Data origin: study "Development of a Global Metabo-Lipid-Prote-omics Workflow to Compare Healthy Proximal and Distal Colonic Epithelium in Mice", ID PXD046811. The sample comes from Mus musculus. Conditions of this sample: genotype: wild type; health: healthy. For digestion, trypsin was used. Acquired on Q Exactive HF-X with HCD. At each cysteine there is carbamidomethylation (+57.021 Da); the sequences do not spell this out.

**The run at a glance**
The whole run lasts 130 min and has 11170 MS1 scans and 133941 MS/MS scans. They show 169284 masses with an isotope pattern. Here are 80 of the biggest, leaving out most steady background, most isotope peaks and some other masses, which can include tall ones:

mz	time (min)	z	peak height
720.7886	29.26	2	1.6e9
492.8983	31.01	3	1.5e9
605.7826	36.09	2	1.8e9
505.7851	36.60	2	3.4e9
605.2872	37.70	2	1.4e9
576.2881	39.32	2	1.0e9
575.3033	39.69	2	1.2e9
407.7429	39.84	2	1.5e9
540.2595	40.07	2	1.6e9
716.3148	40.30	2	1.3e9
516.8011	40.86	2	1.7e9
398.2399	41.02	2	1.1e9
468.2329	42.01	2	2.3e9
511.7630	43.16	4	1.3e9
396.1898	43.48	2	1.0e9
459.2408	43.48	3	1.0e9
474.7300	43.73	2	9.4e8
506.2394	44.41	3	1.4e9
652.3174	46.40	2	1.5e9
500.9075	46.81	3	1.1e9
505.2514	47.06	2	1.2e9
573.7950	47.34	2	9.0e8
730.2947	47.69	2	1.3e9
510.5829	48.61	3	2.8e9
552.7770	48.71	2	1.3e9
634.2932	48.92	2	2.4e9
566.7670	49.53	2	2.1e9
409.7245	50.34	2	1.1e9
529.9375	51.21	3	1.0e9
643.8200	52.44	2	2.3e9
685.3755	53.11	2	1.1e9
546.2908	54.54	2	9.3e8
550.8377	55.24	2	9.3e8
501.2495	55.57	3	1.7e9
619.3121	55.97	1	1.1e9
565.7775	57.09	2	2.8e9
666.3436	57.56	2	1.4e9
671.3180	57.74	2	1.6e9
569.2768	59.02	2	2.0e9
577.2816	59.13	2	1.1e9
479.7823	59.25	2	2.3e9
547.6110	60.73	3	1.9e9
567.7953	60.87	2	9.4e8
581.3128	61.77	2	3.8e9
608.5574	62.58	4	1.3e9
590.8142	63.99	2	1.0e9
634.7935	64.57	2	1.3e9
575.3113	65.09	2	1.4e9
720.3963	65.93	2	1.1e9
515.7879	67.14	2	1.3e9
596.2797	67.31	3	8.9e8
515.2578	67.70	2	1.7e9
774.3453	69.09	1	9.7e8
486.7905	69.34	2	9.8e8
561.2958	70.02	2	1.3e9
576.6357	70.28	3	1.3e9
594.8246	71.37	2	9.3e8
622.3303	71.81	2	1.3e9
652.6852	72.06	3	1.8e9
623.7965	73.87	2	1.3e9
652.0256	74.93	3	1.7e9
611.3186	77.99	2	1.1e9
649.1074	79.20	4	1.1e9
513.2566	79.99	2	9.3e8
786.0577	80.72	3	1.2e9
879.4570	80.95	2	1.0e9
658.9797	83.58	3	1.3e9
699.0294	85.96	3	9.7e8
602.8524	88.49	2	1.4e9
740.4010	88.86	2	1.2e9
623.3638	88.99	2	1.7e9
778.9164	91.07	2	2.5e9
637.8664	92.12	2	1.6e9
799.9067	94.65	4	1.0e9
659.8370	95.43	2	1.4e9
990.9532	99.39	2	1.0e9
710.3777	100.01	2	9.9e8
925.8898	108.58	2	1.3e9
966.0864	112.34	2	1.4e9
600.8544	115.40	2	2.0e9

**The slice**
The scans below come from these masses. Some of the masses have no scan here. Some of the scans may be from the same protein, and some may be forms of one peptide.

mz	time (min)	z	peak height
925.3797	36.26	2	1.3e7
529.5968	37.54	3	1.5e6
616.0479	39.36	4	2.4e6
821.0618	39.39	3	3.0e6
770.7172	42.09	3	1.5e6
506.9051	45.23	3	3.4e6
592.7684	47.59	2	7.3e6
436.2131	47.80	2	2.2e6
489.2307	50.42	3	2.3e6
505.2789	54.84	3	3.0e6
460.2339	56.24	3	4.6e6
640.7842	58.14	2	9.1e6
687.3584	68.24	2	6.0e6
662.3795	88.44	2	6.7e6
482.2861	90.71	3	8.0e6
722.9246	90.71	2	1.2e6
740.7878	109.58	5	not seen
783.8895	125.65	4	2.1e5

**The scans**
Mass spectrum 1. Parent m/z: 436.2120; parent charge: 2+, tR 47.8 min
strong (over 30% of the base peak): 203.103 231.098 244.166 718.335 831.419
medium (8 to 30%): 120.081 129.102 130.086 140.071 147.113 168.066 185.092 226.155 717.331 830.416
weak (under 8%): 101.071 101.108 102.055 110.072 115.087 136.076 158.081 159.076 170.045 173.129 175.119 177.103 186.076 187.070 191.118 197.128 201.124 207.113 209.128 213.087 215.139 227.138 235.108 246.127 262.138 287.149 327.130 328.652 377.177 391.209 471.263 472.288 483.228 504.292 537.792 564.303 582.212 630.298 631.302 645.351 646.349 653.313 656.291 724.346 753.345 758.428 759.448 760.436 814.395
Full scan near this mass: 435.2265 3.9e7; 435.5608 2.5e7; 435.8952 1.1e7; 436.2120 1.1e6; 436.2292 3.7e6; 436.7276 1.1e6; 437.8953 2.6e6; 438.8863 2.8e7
Matches:
* ETLHEDK: 0.35
* something else: 0.65
Protein: Transport and Golgi organization protein 1 homolog (Mia3, Q8BI84), if the peptide is right
Marked peaks:
| m/z | ion |
|---|---|
| 147.113 | y(1) |
| 262.138 | y(2) |
| 231.098 | b(2) |
| 129.102 | y(1)-18 |
| 130.086 | y(1)-17 |
| 213.087 | b(2)-18 |
| 102.055 | a(1) |
| 203.103 | a(2) |
| 101.108 | immonium K |
| 110.072 | immonium H |

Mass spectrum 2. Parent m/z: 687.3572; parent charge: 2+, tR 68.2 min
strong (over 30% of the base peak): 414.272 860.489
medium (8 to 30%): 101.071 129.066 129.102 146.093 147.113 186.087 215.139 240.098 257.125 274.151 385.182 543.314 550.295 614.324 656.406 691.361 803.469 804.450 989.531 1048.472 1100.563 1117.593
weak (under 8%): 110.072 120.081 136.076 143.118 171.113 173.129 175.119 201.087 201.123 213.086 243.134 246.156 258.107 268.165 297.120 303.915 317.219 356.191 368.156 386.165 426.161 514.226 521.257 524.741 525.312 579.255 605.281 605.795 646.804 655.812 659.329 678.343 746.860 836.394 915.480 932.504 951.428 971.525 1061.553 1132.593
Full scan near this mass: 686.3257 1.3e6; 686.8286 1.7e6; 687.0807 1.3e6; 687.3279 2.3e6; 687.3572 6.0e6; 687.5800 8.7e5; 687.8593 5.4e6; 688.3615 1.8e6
Matches:
* AGQQEGFLEPGLK: 0.99
Protein: Transport and Golgi organization protein 1 homolog (Mia3, Q8BI84)
Marked peaks:
| m/z | ion |
|---|---|
| 147.113 | y(1) |
| 317.219 | y(3) |
| 414.272 | y(4) |
| 543.314 | y(5) |
| 803.469 | y(7) |
| 860.489 | y(8) |
| 989.531 | y(9) |
| 1117.593 | y(10) |
| 129.066 | b(2) |
| 257.125 | b(3) |
| 385.182 | b(4) |
| 514.226 | b(5) |
| 129.102 | y(1)-18 |
| 971.525 | y(9)-18 |
| 1100.563 | y(10)-17 |
| 550.295 | y(10)-18(2+) |
| 614.324 | y(11)-18(2+) |
| 240.098 | b(3)-17 |
| 368.156 | b(4)-17 |
| 101.071 | a(2) |
| 143.118 | int. GL-28 |
| 171.113 | int. GL |
| 186.087 | int. GQ |
| 258.107 | int. QE |
| 268.165 | int. PGL |
| 386.165 | int. QQE |
| 120.081 | immonium F |
Likely interfering peptide: ELAEQLGLSTGEK/2 at m/z 687.86, with b(2) 243.134, y(5) 521.257, y(7) 691.361, y(8) 804.450, y(9) 932.504, y(10) 1061.553, y(11) 1132.593

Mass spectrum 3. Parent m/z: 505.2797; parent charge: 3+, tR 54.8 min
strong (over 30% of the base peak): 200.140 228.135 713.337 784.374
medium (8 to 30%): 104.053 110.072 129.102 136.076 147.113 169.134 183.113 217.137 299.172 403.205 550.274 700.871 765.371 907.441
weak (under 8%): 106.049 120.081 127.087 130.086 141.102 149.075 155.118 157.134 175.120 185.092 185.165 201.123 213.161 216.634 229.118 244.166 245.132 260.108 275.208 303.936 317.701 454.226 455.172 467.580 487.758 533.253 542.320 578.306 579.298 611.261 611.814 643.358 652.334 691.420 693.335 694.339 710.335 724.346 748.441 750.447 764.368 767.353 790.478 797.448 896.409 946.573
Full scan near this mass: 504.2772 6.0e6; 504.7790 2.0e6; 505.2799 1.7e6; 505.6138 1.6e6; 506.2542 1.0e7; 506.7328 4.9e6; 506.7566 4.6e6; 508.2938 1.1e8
Matches:
* IDAMHGVVGPYVKK: 0.99
Protein: Phosphoglucomutase-1 (Pgm1, Q9D0F9)
Marked peaks:
| m/z | ion |
|---|---|
| 147.113 | y(1) |
| 275.208 | y(2) |
| 317.701 | y(5)(2+) |
| 691.420 | y(6) |
| 790.478 | y(7) |
| 946.573 | y(9) |
| 542.320 | y(10)(2+) |
| 643.358 | y(12)(2+) |
| 700.871 | y(13)(2+) |
| 467.580 | y(13)(3+) |
| 229.118 | b(2) |
| 724.346 | b(7) |
| 129.102 | y(1)-18 |
| 130.086 | y(1)-17 |
| 403.205 | b(8)-18(2+) |
| 201.123 | a(2) |
| 104.053 | immonium M |
| 110.072 | immonium H |
| 136.076 | immonium Y |
Likely interfering peptide: NIAYFGGNR/2 at m/z 506.25, with y(1) 175.120, b(2) 228.135, b(3) 299.172, y(5) 550.274, y(6) 713.337, y(7) 784.374

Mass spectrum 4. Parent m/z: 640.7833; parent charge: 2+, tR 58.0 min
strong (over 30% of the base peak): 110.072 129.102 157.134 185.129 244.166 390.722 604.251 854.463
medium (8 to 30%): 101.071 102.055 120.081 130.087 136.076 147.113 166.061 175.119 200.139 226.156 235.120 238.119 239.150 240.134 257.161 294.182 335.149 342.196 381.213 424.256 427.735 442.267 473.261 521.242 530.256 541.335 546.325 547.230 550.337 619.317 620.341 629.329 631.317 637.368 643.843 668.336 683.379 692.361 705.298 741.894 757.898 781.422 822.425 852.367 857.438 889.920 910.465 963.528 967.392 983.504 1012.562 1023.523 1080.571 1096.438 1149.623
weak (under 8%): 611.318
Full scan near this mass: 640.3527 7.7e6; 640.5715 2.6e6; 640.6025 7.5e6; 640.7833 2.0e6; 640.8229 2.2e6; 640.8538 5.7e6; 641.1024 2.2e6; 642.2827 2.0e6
Matches:
* ALEDFTGPDCR: 0.99
Protein: Transport and Golgi organization protein 1 homolog (Mia3, Q8BI84)
Marked peaks:
| m/z | ion |
|---|---|
| 175.119 | y(1) |
| 335.149 | y(2) |
| 547.230 | y(4) |
| 604.251 | y(5) |
| 705.298 | y(6) |
| 852.367 | y(7) |
| 967.392 | y(8) |
| 1096.438 | y(9) |
| 185.129 | b(2) |
| 157.134 | a(2) |
| 102.055 | immonium E |
| 120.081 | immonium F |

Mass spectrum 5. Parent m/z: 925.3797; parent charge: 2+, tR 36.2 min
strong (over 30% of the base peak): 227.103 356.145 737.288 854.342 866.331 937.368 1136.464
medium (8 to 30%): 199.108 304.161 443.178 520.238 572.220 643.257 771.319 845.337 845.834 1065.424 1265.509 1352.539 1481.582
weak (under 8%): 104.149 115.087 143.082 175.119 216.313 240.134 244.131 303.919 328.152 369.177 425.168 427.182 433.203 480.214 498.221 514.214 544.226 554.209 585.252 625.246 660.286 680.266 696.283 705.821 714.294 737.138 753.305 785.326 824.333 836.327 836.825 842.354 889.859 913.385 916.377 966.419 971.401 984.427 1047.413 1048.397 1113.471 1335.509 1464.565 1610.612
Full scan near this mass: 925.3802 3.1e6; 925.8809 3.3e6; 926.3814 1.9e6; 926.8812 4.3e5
Matches:
* AAPEESEAQAEGCSEER: 0.99
Protein: H/ACA ribonucleoprotein complex subunit 2 (Nhp2, Q9CRB2)
Marked peaks:
| m/z | ion |
|---|---|
| 175.119 | y(1) |
| 304.161 | y(2) |
| 433.203 | y(3) |
| 520.238 | y(4) |
| 680.266 | y(5) |
| 737.288 | y(6) |
| 866.331 | y(7) |
| 937.368 | y(8) |
| 1065.424 | y(9) |
| 1136.464 | y(10) |
| 1265.509 | y(11) |
| 1352.539 | y(12) |
| 1481.582 | y(13) |
| 1610.612 | y(14) |
| 854.342 | y(15)(2+) |
| 889.859 | y(16)(2+) |
| 143.082 | b(2) |
| 240.134 | b(3) |
| 369.177 | b(4) |
| 498.221 | b(5) |
| 585.252 | b(6) |
| 714.294 | b(7) |
| 785.326 | b(8) |
| 913.385 | b(9) |
| 984.427 | b(10) |
| 1113.471 | b(11) |
| 1047.413 | y(9)-18 |
| 1048.397 | y(9)-17 |
| 1335.509 | y(12)-17 |
| 1464.565 | y(13)-17 |
| 845.337 | y(15)-18(2+) |
| 845.834 | y(15)-17(2+) |
| 696.283 | b(7)-18 |
| 966.419 | b(10)-18 |
| 115.087 | a(2) |
| 916.377 | prec-18(2+) |
| 199.108 | int. PE-28 |
| 227.103 | int. PE |
| 356.145 | int. PEE |
| 427.182 | int. APEE |
| 443.178 | int. PEES |
| 572.220 | int. PEESE |
| 643.257 | int. PEESEA |

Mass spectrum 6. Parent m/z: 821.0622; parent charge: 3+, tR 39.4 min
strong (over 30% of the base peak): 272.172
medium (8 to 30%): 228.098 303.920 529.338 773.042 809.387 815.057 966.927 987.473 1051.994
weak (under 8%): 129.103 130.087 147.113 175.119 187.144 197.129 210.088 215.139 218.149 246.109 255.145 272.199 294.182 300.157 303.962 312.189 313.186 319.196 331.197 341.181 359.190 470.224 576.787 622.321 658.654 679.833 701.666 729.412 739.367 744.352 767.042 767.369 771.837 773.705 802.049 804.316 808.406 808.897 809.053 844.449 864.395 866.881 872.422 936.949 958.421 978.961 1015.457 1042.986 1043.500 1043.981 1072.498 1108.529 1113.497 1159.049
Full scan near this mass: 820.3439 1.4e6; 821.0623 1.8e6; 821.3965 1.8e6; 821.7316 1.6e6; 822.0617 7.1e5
Matches:
* GSTIETEQKEDRNEDAEPITAK: 0.99
Protein: Protein enabled homolog (Enah, Q03173)
Marked peaks:
| m/z | ion |
|---|---|
| 147.113 | y(1) |
| 218.149 | y(2) |
| 319.196 | y(3) |
| 529.338 | y(5) |
| 729.412 | y(7) |
| 844.449 | y(8) |
| 622.321 | y(11)(2+) |
| 679.833 | y(12)(2+) |
| 744.352 | y(13)(2+) |
| 808.406 | y(14)(2+) |
| 872.422 | y(15)(2+) |
| 936.949 | y(16)(2+) |
| 987.473 | y(17)(2+) |
| 1051.994 | y(18)(2+) |
| 1108.529 | y(19)(2+) |
| 1159.049 | y(20)(2+) |
| 773.042 | y(20)(3+) |
| 802.049 | y(21)(3+) |
| 246.109 | b(3) |
| 359.190 | b(4) |
| 866.881 | b(15)(2+) |
| 966.927 | b(17)(2+) |
| 1015.457 | b(18)(2+) |
| 129.103 | y(1)-18 |
| 130.087 | y(1)-17 |
| 978.961 | y(17)-17(2+) |
| 1042.986 | y(18)-18(2+) |
| 1043.500 | y(18)-17(2+) |
| 228.098 | b(3)-18 |
| 341.181 | b(4)-18 |
| 470.224 | b(5)-18 |
| 958.421 | b(17)-17(2+) |
| 1113.497 | b(20)-18(2+) |
| 331.197 | a(4) |
| 815.057 | prec-18(3+) |
| 187.144 | int. TI-28 |
| 197.129 | int. TI-18 |
| 215.139 | int. TI |
| 294.182 | int. PIT-18 |
| 312.189 | int. PIT |

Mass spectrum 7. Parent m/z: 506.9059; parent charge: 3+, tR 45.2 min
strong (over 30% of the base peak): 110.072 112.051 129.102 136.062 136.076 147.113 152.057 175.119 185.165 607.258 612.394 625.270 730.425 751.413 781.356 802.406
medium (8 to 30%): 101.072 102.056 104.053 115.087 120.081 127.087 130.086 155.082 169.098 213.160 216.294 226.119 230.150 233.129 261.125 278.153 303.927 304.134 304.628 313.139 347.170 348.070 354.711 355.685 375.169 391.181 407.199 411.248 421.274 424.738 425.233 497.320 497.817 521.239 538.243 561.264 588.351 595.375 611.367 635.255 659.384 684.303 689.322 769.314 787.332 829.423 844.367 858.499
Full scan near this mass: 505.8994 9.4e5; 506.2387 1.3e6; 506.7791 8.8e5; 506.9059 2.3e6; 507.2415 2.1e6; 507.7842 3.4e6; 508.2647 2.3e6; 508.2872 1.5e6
Matches:
* SAHQNSLPYNMEK: 0.98
Protein: Transport and Golgi organization protein 1 homolog (Mia3, Q8BI84)
Marked peaks:
| m/z | ion |
|---|---|
| 147.113 | y(1) |
| 407.199 | y(3) |
| 521.239 | y(4) |
| 261.125 | y(4)(2+) |
| 684.303 | y(5) |
| 781.356 | y(6) |
| 391.181 | y(6)(2+) |
| 538.243 | b(5) |
| 625.270 | b(6) |
| 313.139 | b(6)(2+) |
| 129.102 | y(1)-18 |
| 130.086 | y(1)-17 |
| 607.258 | b(6)-18 |
| 304.134 | b(6)-18(2+) |
| 304.628 | b(6)-17(2+) |
| 375.169 | int. PYN |
| 635.255 | int. PYNME |
| 101.072 | immonium Q |
| 102.056 | immonium E |
| 104.053 | immonium M |
| 110.072 | immonium H |
| 136.076 | immonium Y |

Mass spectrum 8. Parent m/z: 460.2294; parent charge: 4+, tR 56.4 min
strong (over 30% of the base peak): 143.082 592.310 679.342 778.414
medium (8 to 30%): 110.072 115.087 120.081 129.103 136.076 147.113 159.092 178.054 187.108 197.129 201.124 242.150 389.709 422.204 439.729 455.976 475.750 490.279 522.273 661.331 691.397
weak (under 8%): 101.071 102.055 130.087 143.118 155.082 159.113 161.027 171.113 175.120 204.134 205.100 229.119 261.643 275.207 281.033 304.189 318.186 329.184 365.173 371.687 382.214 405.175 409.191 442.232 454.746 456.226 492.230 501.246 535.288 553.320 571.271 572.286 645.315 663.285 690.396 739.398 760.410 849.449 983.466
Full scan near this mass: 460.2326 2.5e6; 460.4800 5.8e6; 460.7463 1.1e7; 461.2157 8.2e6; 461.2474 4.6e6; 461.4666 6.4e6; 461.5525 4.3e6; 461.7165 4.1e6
Matches:
* KTHLCDVEIPGQGPMR: 0.90
Protein: Deaminated glutathione amidase (Nit1, Q8VDK1)
Marked peaks:
| m/z | ion |
|---|---|
| 175.120 | y(1) |
| 645.315 | y(6) |
| 371.687 | y(7)(2+) |
| 983.466 | b(8) |
| 492.230 | b(8)(2+) |
| 571.271 | y(5)-17 |
| 455.976 | prec-17(4+) |
| 101.071 | immonium Q |
| 102.055 | immonium E |
| 110.072 | immonium H |
| 456.226 | prec-17(4+)+i |

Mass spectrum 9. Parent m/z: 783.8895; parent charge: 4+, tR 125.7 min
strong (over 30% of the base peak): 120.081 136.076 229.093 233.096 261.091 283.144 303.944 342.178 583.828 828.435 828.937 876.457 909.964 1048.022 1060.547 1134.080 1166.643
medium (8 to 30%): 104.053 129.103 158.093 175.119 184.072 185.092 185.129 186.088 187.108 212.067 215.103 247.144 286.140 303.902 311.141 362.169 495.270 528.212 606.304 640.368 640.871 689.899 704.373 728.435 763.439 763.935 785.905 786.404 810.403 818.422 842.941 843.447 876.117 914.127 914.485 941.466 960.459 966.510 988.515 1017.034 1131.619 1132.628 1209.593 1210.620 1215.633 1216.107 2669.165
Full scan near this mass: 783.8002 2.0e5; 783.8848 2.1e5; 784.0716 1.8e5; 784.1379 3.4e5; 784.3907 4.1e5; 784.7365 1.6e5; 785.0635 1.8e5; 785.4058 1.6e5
Matches:
* NNIDVFYFSTLYPLHVLFVEDGKMDR: 0.90
Protein: AP-1 complex subunit beta-1 (Ap1b1, O35643)
Marked peaks:
| m/z | ion |
|---|---|
| 175.119 | y(1) |
| 606.304 | y(5) |
| 1209.593 | y(10) |
| 828.435 | y(14)(2+) |
| 909.964 | y(15)(2+) |
| 966.510 | y(16)(2+) |
| 1017.034 | y(17)(2+) |
| 1060.547 | y(18)(2+) |
| 1134.080 | y(19)(2+) |
| 229.093 | b(2) |
| 342.178 | b(3) |
| 158.093 | y(1)-17 |
| 212.067 | b(2)-17 |
| 362.169 | int. DVF |
| 104.053 | immonium M |
| 120.081 | immonium F |
| 136.076 | immonium Y |
| 828.937 | y(14)(2+)+i |

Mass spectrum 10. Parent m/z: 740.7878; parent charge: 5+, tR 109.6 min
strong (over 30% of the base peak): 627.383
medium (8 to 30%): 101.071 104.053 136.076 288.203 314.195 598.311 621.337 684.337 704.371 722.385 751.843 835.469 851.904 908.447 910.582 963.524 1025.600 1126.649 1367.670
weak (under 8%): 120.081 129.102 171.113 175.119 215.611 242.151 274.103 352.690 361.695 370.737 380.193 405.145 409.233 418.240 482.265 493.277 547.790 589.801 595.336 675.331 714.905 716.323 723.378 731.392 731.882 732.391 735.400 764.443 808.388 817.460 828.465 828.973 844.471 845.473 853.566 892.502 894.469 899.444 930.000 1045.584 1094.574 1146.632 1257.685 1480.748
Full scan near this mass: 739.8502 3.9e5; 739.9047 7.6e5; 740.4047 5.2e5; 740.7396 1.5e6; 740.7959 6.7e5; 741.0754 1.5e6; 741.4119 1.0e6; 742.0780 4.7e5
Matches:
* LFLKKPTETQELVQQVLSLATQDSDNPDLRDR via the M+2 peak: 0.80
* something else: 0.20
Protein: AP-1 complex subunit beta-1 (Ap1b1, O35643), if the peptide is right
Marked peaks:
| m/z | ion |
|---|---|
| 175.119 | y(1) |
| 716.323 | y(12)(2+) |
| 751.843 | y(13)(2+) |
| 808.388 | y(14)(2+) |
| 851.904 | y(15)(2+) |
| 908.447 | y(16)(2+) |
| 714.905 | b(12)(2+) |
| 764.443 | b(13)(2+) |
| 828.465 | b(14)(2+) |
| 892.502 | b(15)(2+) |
| 595.336 | b(15)(3+) |
| 899.444 | y(16)-18(2+) |
| 101.071 | immonium Q |
| 120.081 | immonium F |
| 828.973 | b(14)(2+)+i |

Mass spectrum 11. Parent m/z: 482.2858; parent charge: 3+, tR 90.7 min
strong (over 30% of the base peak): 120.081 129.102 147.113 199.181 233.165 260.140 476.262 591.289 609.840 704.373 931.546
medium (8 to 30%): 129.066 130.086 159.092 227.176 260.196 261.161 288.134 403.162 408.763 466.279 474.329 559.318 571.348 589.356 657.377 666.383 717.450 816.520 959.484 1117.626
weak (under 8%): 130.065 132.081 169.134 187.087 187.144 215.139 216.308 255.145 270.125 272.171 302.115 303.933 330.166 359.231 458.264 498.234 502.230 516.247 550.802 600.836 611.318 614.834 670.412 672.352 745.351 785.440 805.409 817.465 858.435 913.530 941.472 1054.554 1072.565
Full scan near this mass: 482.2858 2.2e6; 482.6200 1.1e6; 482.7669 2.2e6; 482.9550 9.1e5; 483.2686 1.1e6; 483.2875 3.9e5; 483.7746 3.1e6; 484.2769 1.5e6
Matches:
* LLTWDVKDTLIK: 0.99
Protein: Haloacid dehalogenase-like hydrolase domain-containing protein 3 (Hdhd3, Q9CYW4)
Marked peaks:
| m/z | ion |
|---|---|
| 147.113 | y(1) |
| 260.196 | y(2) |
| 187.144 | y(3)(2+) |
| 474.329 | y(4) |
| 589.356 | y(5) |
| 717.450 | y(6) |
| 359.231 | y(6)(2+) |
| 816.520 | y(7) |
| 408.763 | y(7)(2+) |
| 931.546 | y(8) |
| 466.279 | y(8)(2+) |
| 1117.626 | y(9) |
| 559.318 | y(9)(2+) |
| 609.840 | y(10)(2+) |
| 666.383 | y(11)(2+) |
| 227.176 | b(2) |
| 1072.565 | b(9) |
| 129.102 | y(1)-18 |
| 130.086 | y(1)-17 |
| 571.348 | y(5)-18 |
| 913.530 | y(8)-18 |
| 550.802 | y(9)-17(2+) |
| 600.836 | y(10)-18(2+) |
| 657.377 | y(11)-18(2+) |
| 611.318 | b(5)-18 |
| 1054.554 | b(9)-18 |
| 199.181 | a(2) |
| 215.139 | int. LT |
| 260.140 | int. TW-28 |
| 270.125 | int. TW-18 |
| 288.134 | int. TW |
| 302.115 | int. WD |
| 330.166 | int. DTL |
| 403.162 | int. TWD |
| 458.264 | int. KDTL |
| 502.230 | int. TWDV |
| 516.247 | int. LTWD |
| 159.092 | immonium W |

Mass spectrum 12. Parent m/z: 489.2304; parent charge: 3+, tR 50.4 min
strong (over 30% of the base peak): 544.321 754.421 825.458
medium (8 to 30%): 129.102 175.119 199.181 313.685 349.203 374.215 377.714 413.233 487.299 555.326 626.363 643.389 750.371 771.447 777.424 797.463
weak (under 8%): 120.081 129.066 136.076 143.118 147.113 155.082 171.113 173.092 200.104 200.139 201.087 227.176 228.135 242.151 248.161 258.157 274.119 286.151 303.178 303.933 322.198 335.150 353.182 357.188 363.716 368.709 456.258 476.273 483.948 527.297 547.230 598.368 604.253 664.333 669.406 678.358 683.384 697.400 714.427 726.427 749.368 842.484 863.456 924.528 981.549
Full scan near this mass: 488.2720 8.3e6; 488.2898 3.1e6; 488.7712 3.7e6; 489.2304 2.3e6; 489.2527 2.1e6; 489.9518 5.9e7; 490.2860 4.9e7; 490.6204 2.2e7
Against scan 4, the neutral mass is about 185.12 Da heavier. Recurring here: that scan's y(1), y(2), y(4) and y(5).
Matches:
* GKALEDFTGPDCR: 0.90
Protein: Transport and Golgi organization protein 1 homolog (Mia3, Q8BI84)
Marked peaks:
| m/z | ion |
|---|---|
| 175.119 | y(1) |
| 335.150 | y(2) |
| 547.230 | y(4) |
| 274.119 | y(4)(2+) |
| 604.253 | y(5) |
| 120.081 | b(3)-18(2+) |
Likely interfering peptide: TRPTVAAGAVGLAQR/3 at m/z 489.95, with b(2) 258.157, y(2) 303.178, y(3) 374.215, b(4) 456.258, y(4) 487.299, y(5) 544.321, b(5) 555.326, b(6) 626.363, y(6) 643.389, b(7) 697.400, y(7) 714.427, b(8) 754.421, y(8) 771.447, b(9) 825.458, y(9) 842.484, b(10) 924.528, b(11) 981.549

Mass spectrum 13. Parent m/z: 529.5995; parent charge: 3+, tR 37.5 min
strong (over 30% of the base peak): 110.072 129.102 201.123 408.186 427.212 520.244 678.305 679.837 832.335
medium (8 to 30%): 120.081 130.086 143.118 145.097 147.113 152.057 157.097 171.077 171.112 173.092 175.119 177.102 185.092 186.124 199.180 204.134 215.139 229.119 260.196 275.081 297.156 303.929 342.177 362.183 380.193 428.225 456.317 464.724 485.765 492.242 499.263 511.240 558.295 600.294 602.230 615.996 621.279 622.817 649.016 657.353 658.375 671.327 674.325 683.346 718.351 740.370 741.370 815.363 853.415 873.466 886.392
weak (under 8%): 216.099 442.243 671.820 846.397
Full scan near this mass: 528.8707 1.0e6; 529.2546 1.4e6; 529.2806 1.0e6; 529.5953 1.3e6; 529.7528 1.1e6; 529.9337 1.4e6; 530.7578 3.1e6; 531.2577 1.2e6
Matches:
* DLNECGLKPRPCK: 0.90
Protein: Nephronectin (Npnt, Q91V88)
Marked peaks:
| m/z | ion |
|---|---|
| 147.113 | y(1) |
| 657.353 | y(5) |
| 558.295 | y(9)(2+) |
| 622.817 | y(10)(2+) |
| 679.837 | y(11)(2+) |
| 229.119 | b(2) |
| 129.102 | y(1)-18 |
| 130.086 | y(1)-17 |
| 671.327 | y(11)-17(2+) |
| 201.123 | a(2) |

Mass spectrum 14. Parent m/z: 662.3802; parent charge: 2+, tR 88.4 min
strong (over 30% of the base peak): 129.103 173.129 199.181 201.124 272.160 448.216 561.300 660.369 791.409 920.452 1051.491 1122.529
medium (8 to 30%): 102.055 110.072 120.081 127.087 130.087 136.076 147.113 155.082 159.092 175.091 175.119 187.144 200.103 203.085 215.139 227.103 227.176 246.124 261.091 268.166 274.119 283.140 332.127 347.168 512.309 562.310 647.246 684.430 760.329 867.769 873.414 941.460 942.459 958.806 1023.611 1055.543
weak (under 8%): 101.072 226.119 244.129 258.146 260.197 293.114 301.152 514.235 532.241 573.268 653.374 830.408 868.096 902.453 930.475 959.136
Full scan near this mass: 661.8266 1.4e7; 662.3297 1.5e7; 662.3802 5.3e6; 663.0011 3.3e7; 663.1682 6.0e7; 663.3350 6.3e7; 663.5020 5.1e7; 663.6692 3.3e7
Matches:
* QATPEIPDIVLK: 0.90
Protein: Transport and Golgi organization protein 1 homolog (Mia3, Q8BI84)
Marked peaks:
| m/z | ion |
|---|---|
| 147.113 | y(1) |
| 260.197 | y(2) |
| 684.430 | y(6) |
| 1023.611 | y(9) |
| 512.309 | y(9)(2+) |
| 200.103 | b(2) |
| 301.152 | b(3) |
| 129.103 | y(1)-18 |
| 130.087 | y(1)-17 |
| 283.140 | b(3)-18 |
| 101.072 | a(1) |
| 653.374 | prec-18(2+) |
| 102.055 | immonium E |

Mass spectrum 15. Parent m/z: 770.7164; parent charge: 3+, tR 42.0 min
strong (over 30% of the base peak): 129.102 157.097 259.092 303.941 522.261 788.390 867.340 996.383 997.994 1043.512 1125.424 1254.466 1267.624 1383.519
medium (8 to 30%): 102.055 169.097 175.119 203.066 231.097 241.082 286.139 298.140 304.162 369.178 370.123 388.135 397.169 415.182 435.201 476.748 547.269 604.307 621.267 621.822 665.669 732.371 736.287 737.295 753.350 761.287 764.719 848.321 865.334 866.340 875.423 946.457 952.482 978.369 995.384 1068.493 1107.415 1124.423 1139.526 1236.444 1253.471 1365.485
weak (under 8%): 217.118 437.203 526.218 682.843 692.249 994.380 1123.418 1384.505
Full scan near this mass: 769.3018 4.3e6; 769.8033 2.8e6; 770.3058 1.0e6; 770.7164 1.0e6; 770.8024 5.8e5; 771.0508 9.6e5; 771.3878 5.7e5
Matches:
* DSLPSGPREEAKPASPSSVQDR: 0.90
Protein: Transport and Golgi organization protein 1 homolog (Mia3, Q8BI84)
Marked peaks:
| m/z | ion |
|---|---|
| 175.119 | y(1) |
| 604.307 | y(5) |
| 788.390 | y(7) |
| 875.423 | y(8) |
| 946.457 | y(9) |
| 1043.512 | y(10) |
| 522.261 | y(10)(2+) |
| 621.822 | y(12)(2+) |
| 997.994 | y(19)(2+) |
| 665.669 | y(19)(3+) |
| 732.371 | y(21)(3+) |
| 203.066 | b(2) |
| 1068.493 | b(10) |
| 1139.526 | b(11) |
| 1267.624 | b(12) |
| 682.843 | b(13)(2+) |
| 298.140 | b(3)-18 |
| 764.719 | prec-18(3+) |
| 102.055 | immonium E |
Likely interfering peptide: GVEEEEEDGEMRE/2 at m/z 769.30, with b(2) 157.097, b(3) 286.139, y(2) 304.162, b(4) 415.182, y(3) 435.201, y(5) 621.267, y(7) 865.334, y(8) 994.380, y(9) 1123.418

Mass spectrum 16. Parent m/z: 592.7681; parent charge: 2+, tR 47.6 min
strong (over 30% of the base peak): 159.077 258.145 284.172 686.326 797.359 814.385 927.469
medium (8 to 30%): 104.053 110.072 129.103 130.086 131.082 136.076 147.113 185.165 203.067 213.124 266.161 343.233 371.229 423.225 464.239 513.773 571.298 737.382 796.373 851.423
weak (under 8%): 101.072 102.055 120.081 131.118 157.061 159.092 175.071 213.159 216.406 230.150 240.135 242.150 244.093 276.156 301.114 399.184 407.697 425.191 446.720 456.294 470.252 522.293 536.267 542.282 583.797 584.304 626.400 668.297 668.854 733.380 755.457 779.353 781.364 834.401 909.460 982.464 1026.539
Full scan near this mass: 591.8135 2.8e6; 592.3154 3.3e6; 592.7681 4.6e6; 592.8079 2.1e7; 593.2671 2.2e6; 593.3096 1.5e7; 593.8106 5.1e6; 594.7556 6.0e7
Matches:
* SDMNSQVFEK: 0.99
Protein: Transport and Golgi organization protein 1 homolog (Mia3, Q8BI84)
Marked peaks:
| m/z | ion |
|---|---|
| 147.113 | y(1) |
| 276.156 | y(2) |
| 423.225 | y(3) |
| 522.293 | y(4) |
| 737.382 | y(6) |
| 851.423 | y(7) |
| 982.464 | y(8) |
| 203.067 | b(2) |
| 129.103 | y(1)-18 |
| 130.086 | y(1)-17 |
| 258.145 | y(2)-18 |
| 834.401 | y(7)-17 |
| 175.071 | a(2) |
| 101.072 | immonium Q |
| 102.055 | immonium E |
| 104.053 | immonium M |
| 120.081 | immonium F |
Likely interfering peptide: TGVIQDTWHK/2 at m/z 592.81, with b(2) 159.077, y(2) 284.172, b(4) 371.229, y(3) 470.252, y(4) 571.298, y(5) 686.326, y(6) 814.385, y(7) 927.469, y(8) 1026.539

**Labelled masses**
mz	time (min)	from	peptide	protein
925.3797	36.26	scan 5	AAPEESEAQAEGCSEER	Nhp2
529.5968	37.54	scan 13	DLNECGLKPRPCK	Npnt
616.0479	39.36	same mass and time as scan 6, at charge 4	GSTIETEQKEDRNEDAEPITAK	Enah
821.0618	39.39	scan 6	GSTIETEQKEDRNEDAEPITAK	Enah
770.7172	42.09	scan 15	DSLPSGPREEAKPASPSSVQDR	Mia3
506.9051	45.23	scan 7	SAHQNSLPYNMEK	Mia3
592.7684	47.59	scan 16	SDMNSQVFEK	Mia3
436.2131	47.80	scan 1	ETLHEDK (only a guess)	Mia3, if the peptide is right
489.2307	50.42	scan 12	GKALEDFTGPDCR	Mia3
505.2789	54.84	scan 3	IDAMHGVVGPYVKK	Pgm1
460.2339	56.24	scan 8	KTHLCDVEIPGQGPMR	Nit1
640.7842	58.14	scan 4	ALEDFTGPDCR	Mia3
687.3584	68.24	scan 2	AGQQEGFLEPGLK	Mia3
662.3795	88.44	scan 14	QATPEIPDIVLK	Mia3
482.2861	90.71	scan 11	LLTWDVKDTLIK	Hdhd3
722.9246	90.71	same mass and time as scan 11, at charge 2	LLTWDVKDTLIK	Hdhd3
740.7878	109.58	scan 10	LFLKKPTETQELVQQVLSLATQDSDNPDLRDR via the M+2 peak (uncertain)	Ap1b1, if the peptide is right
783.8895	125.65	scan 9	NNIDVFYFSTLYPLHVLFVEDGKMDR	Ap1b1

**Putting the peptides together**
- Scans 2, 4, 7, 12, 14, 15 and 16: 7 peptides of Transport and Golgi organization protein 1 homolog (Mia3, Q8BI84). These scans cover residues 50-62, 590-602, 732-741, 886-897, 942-954 and 1901-1922 of its 1930 residues. Scan 1 may belong here too.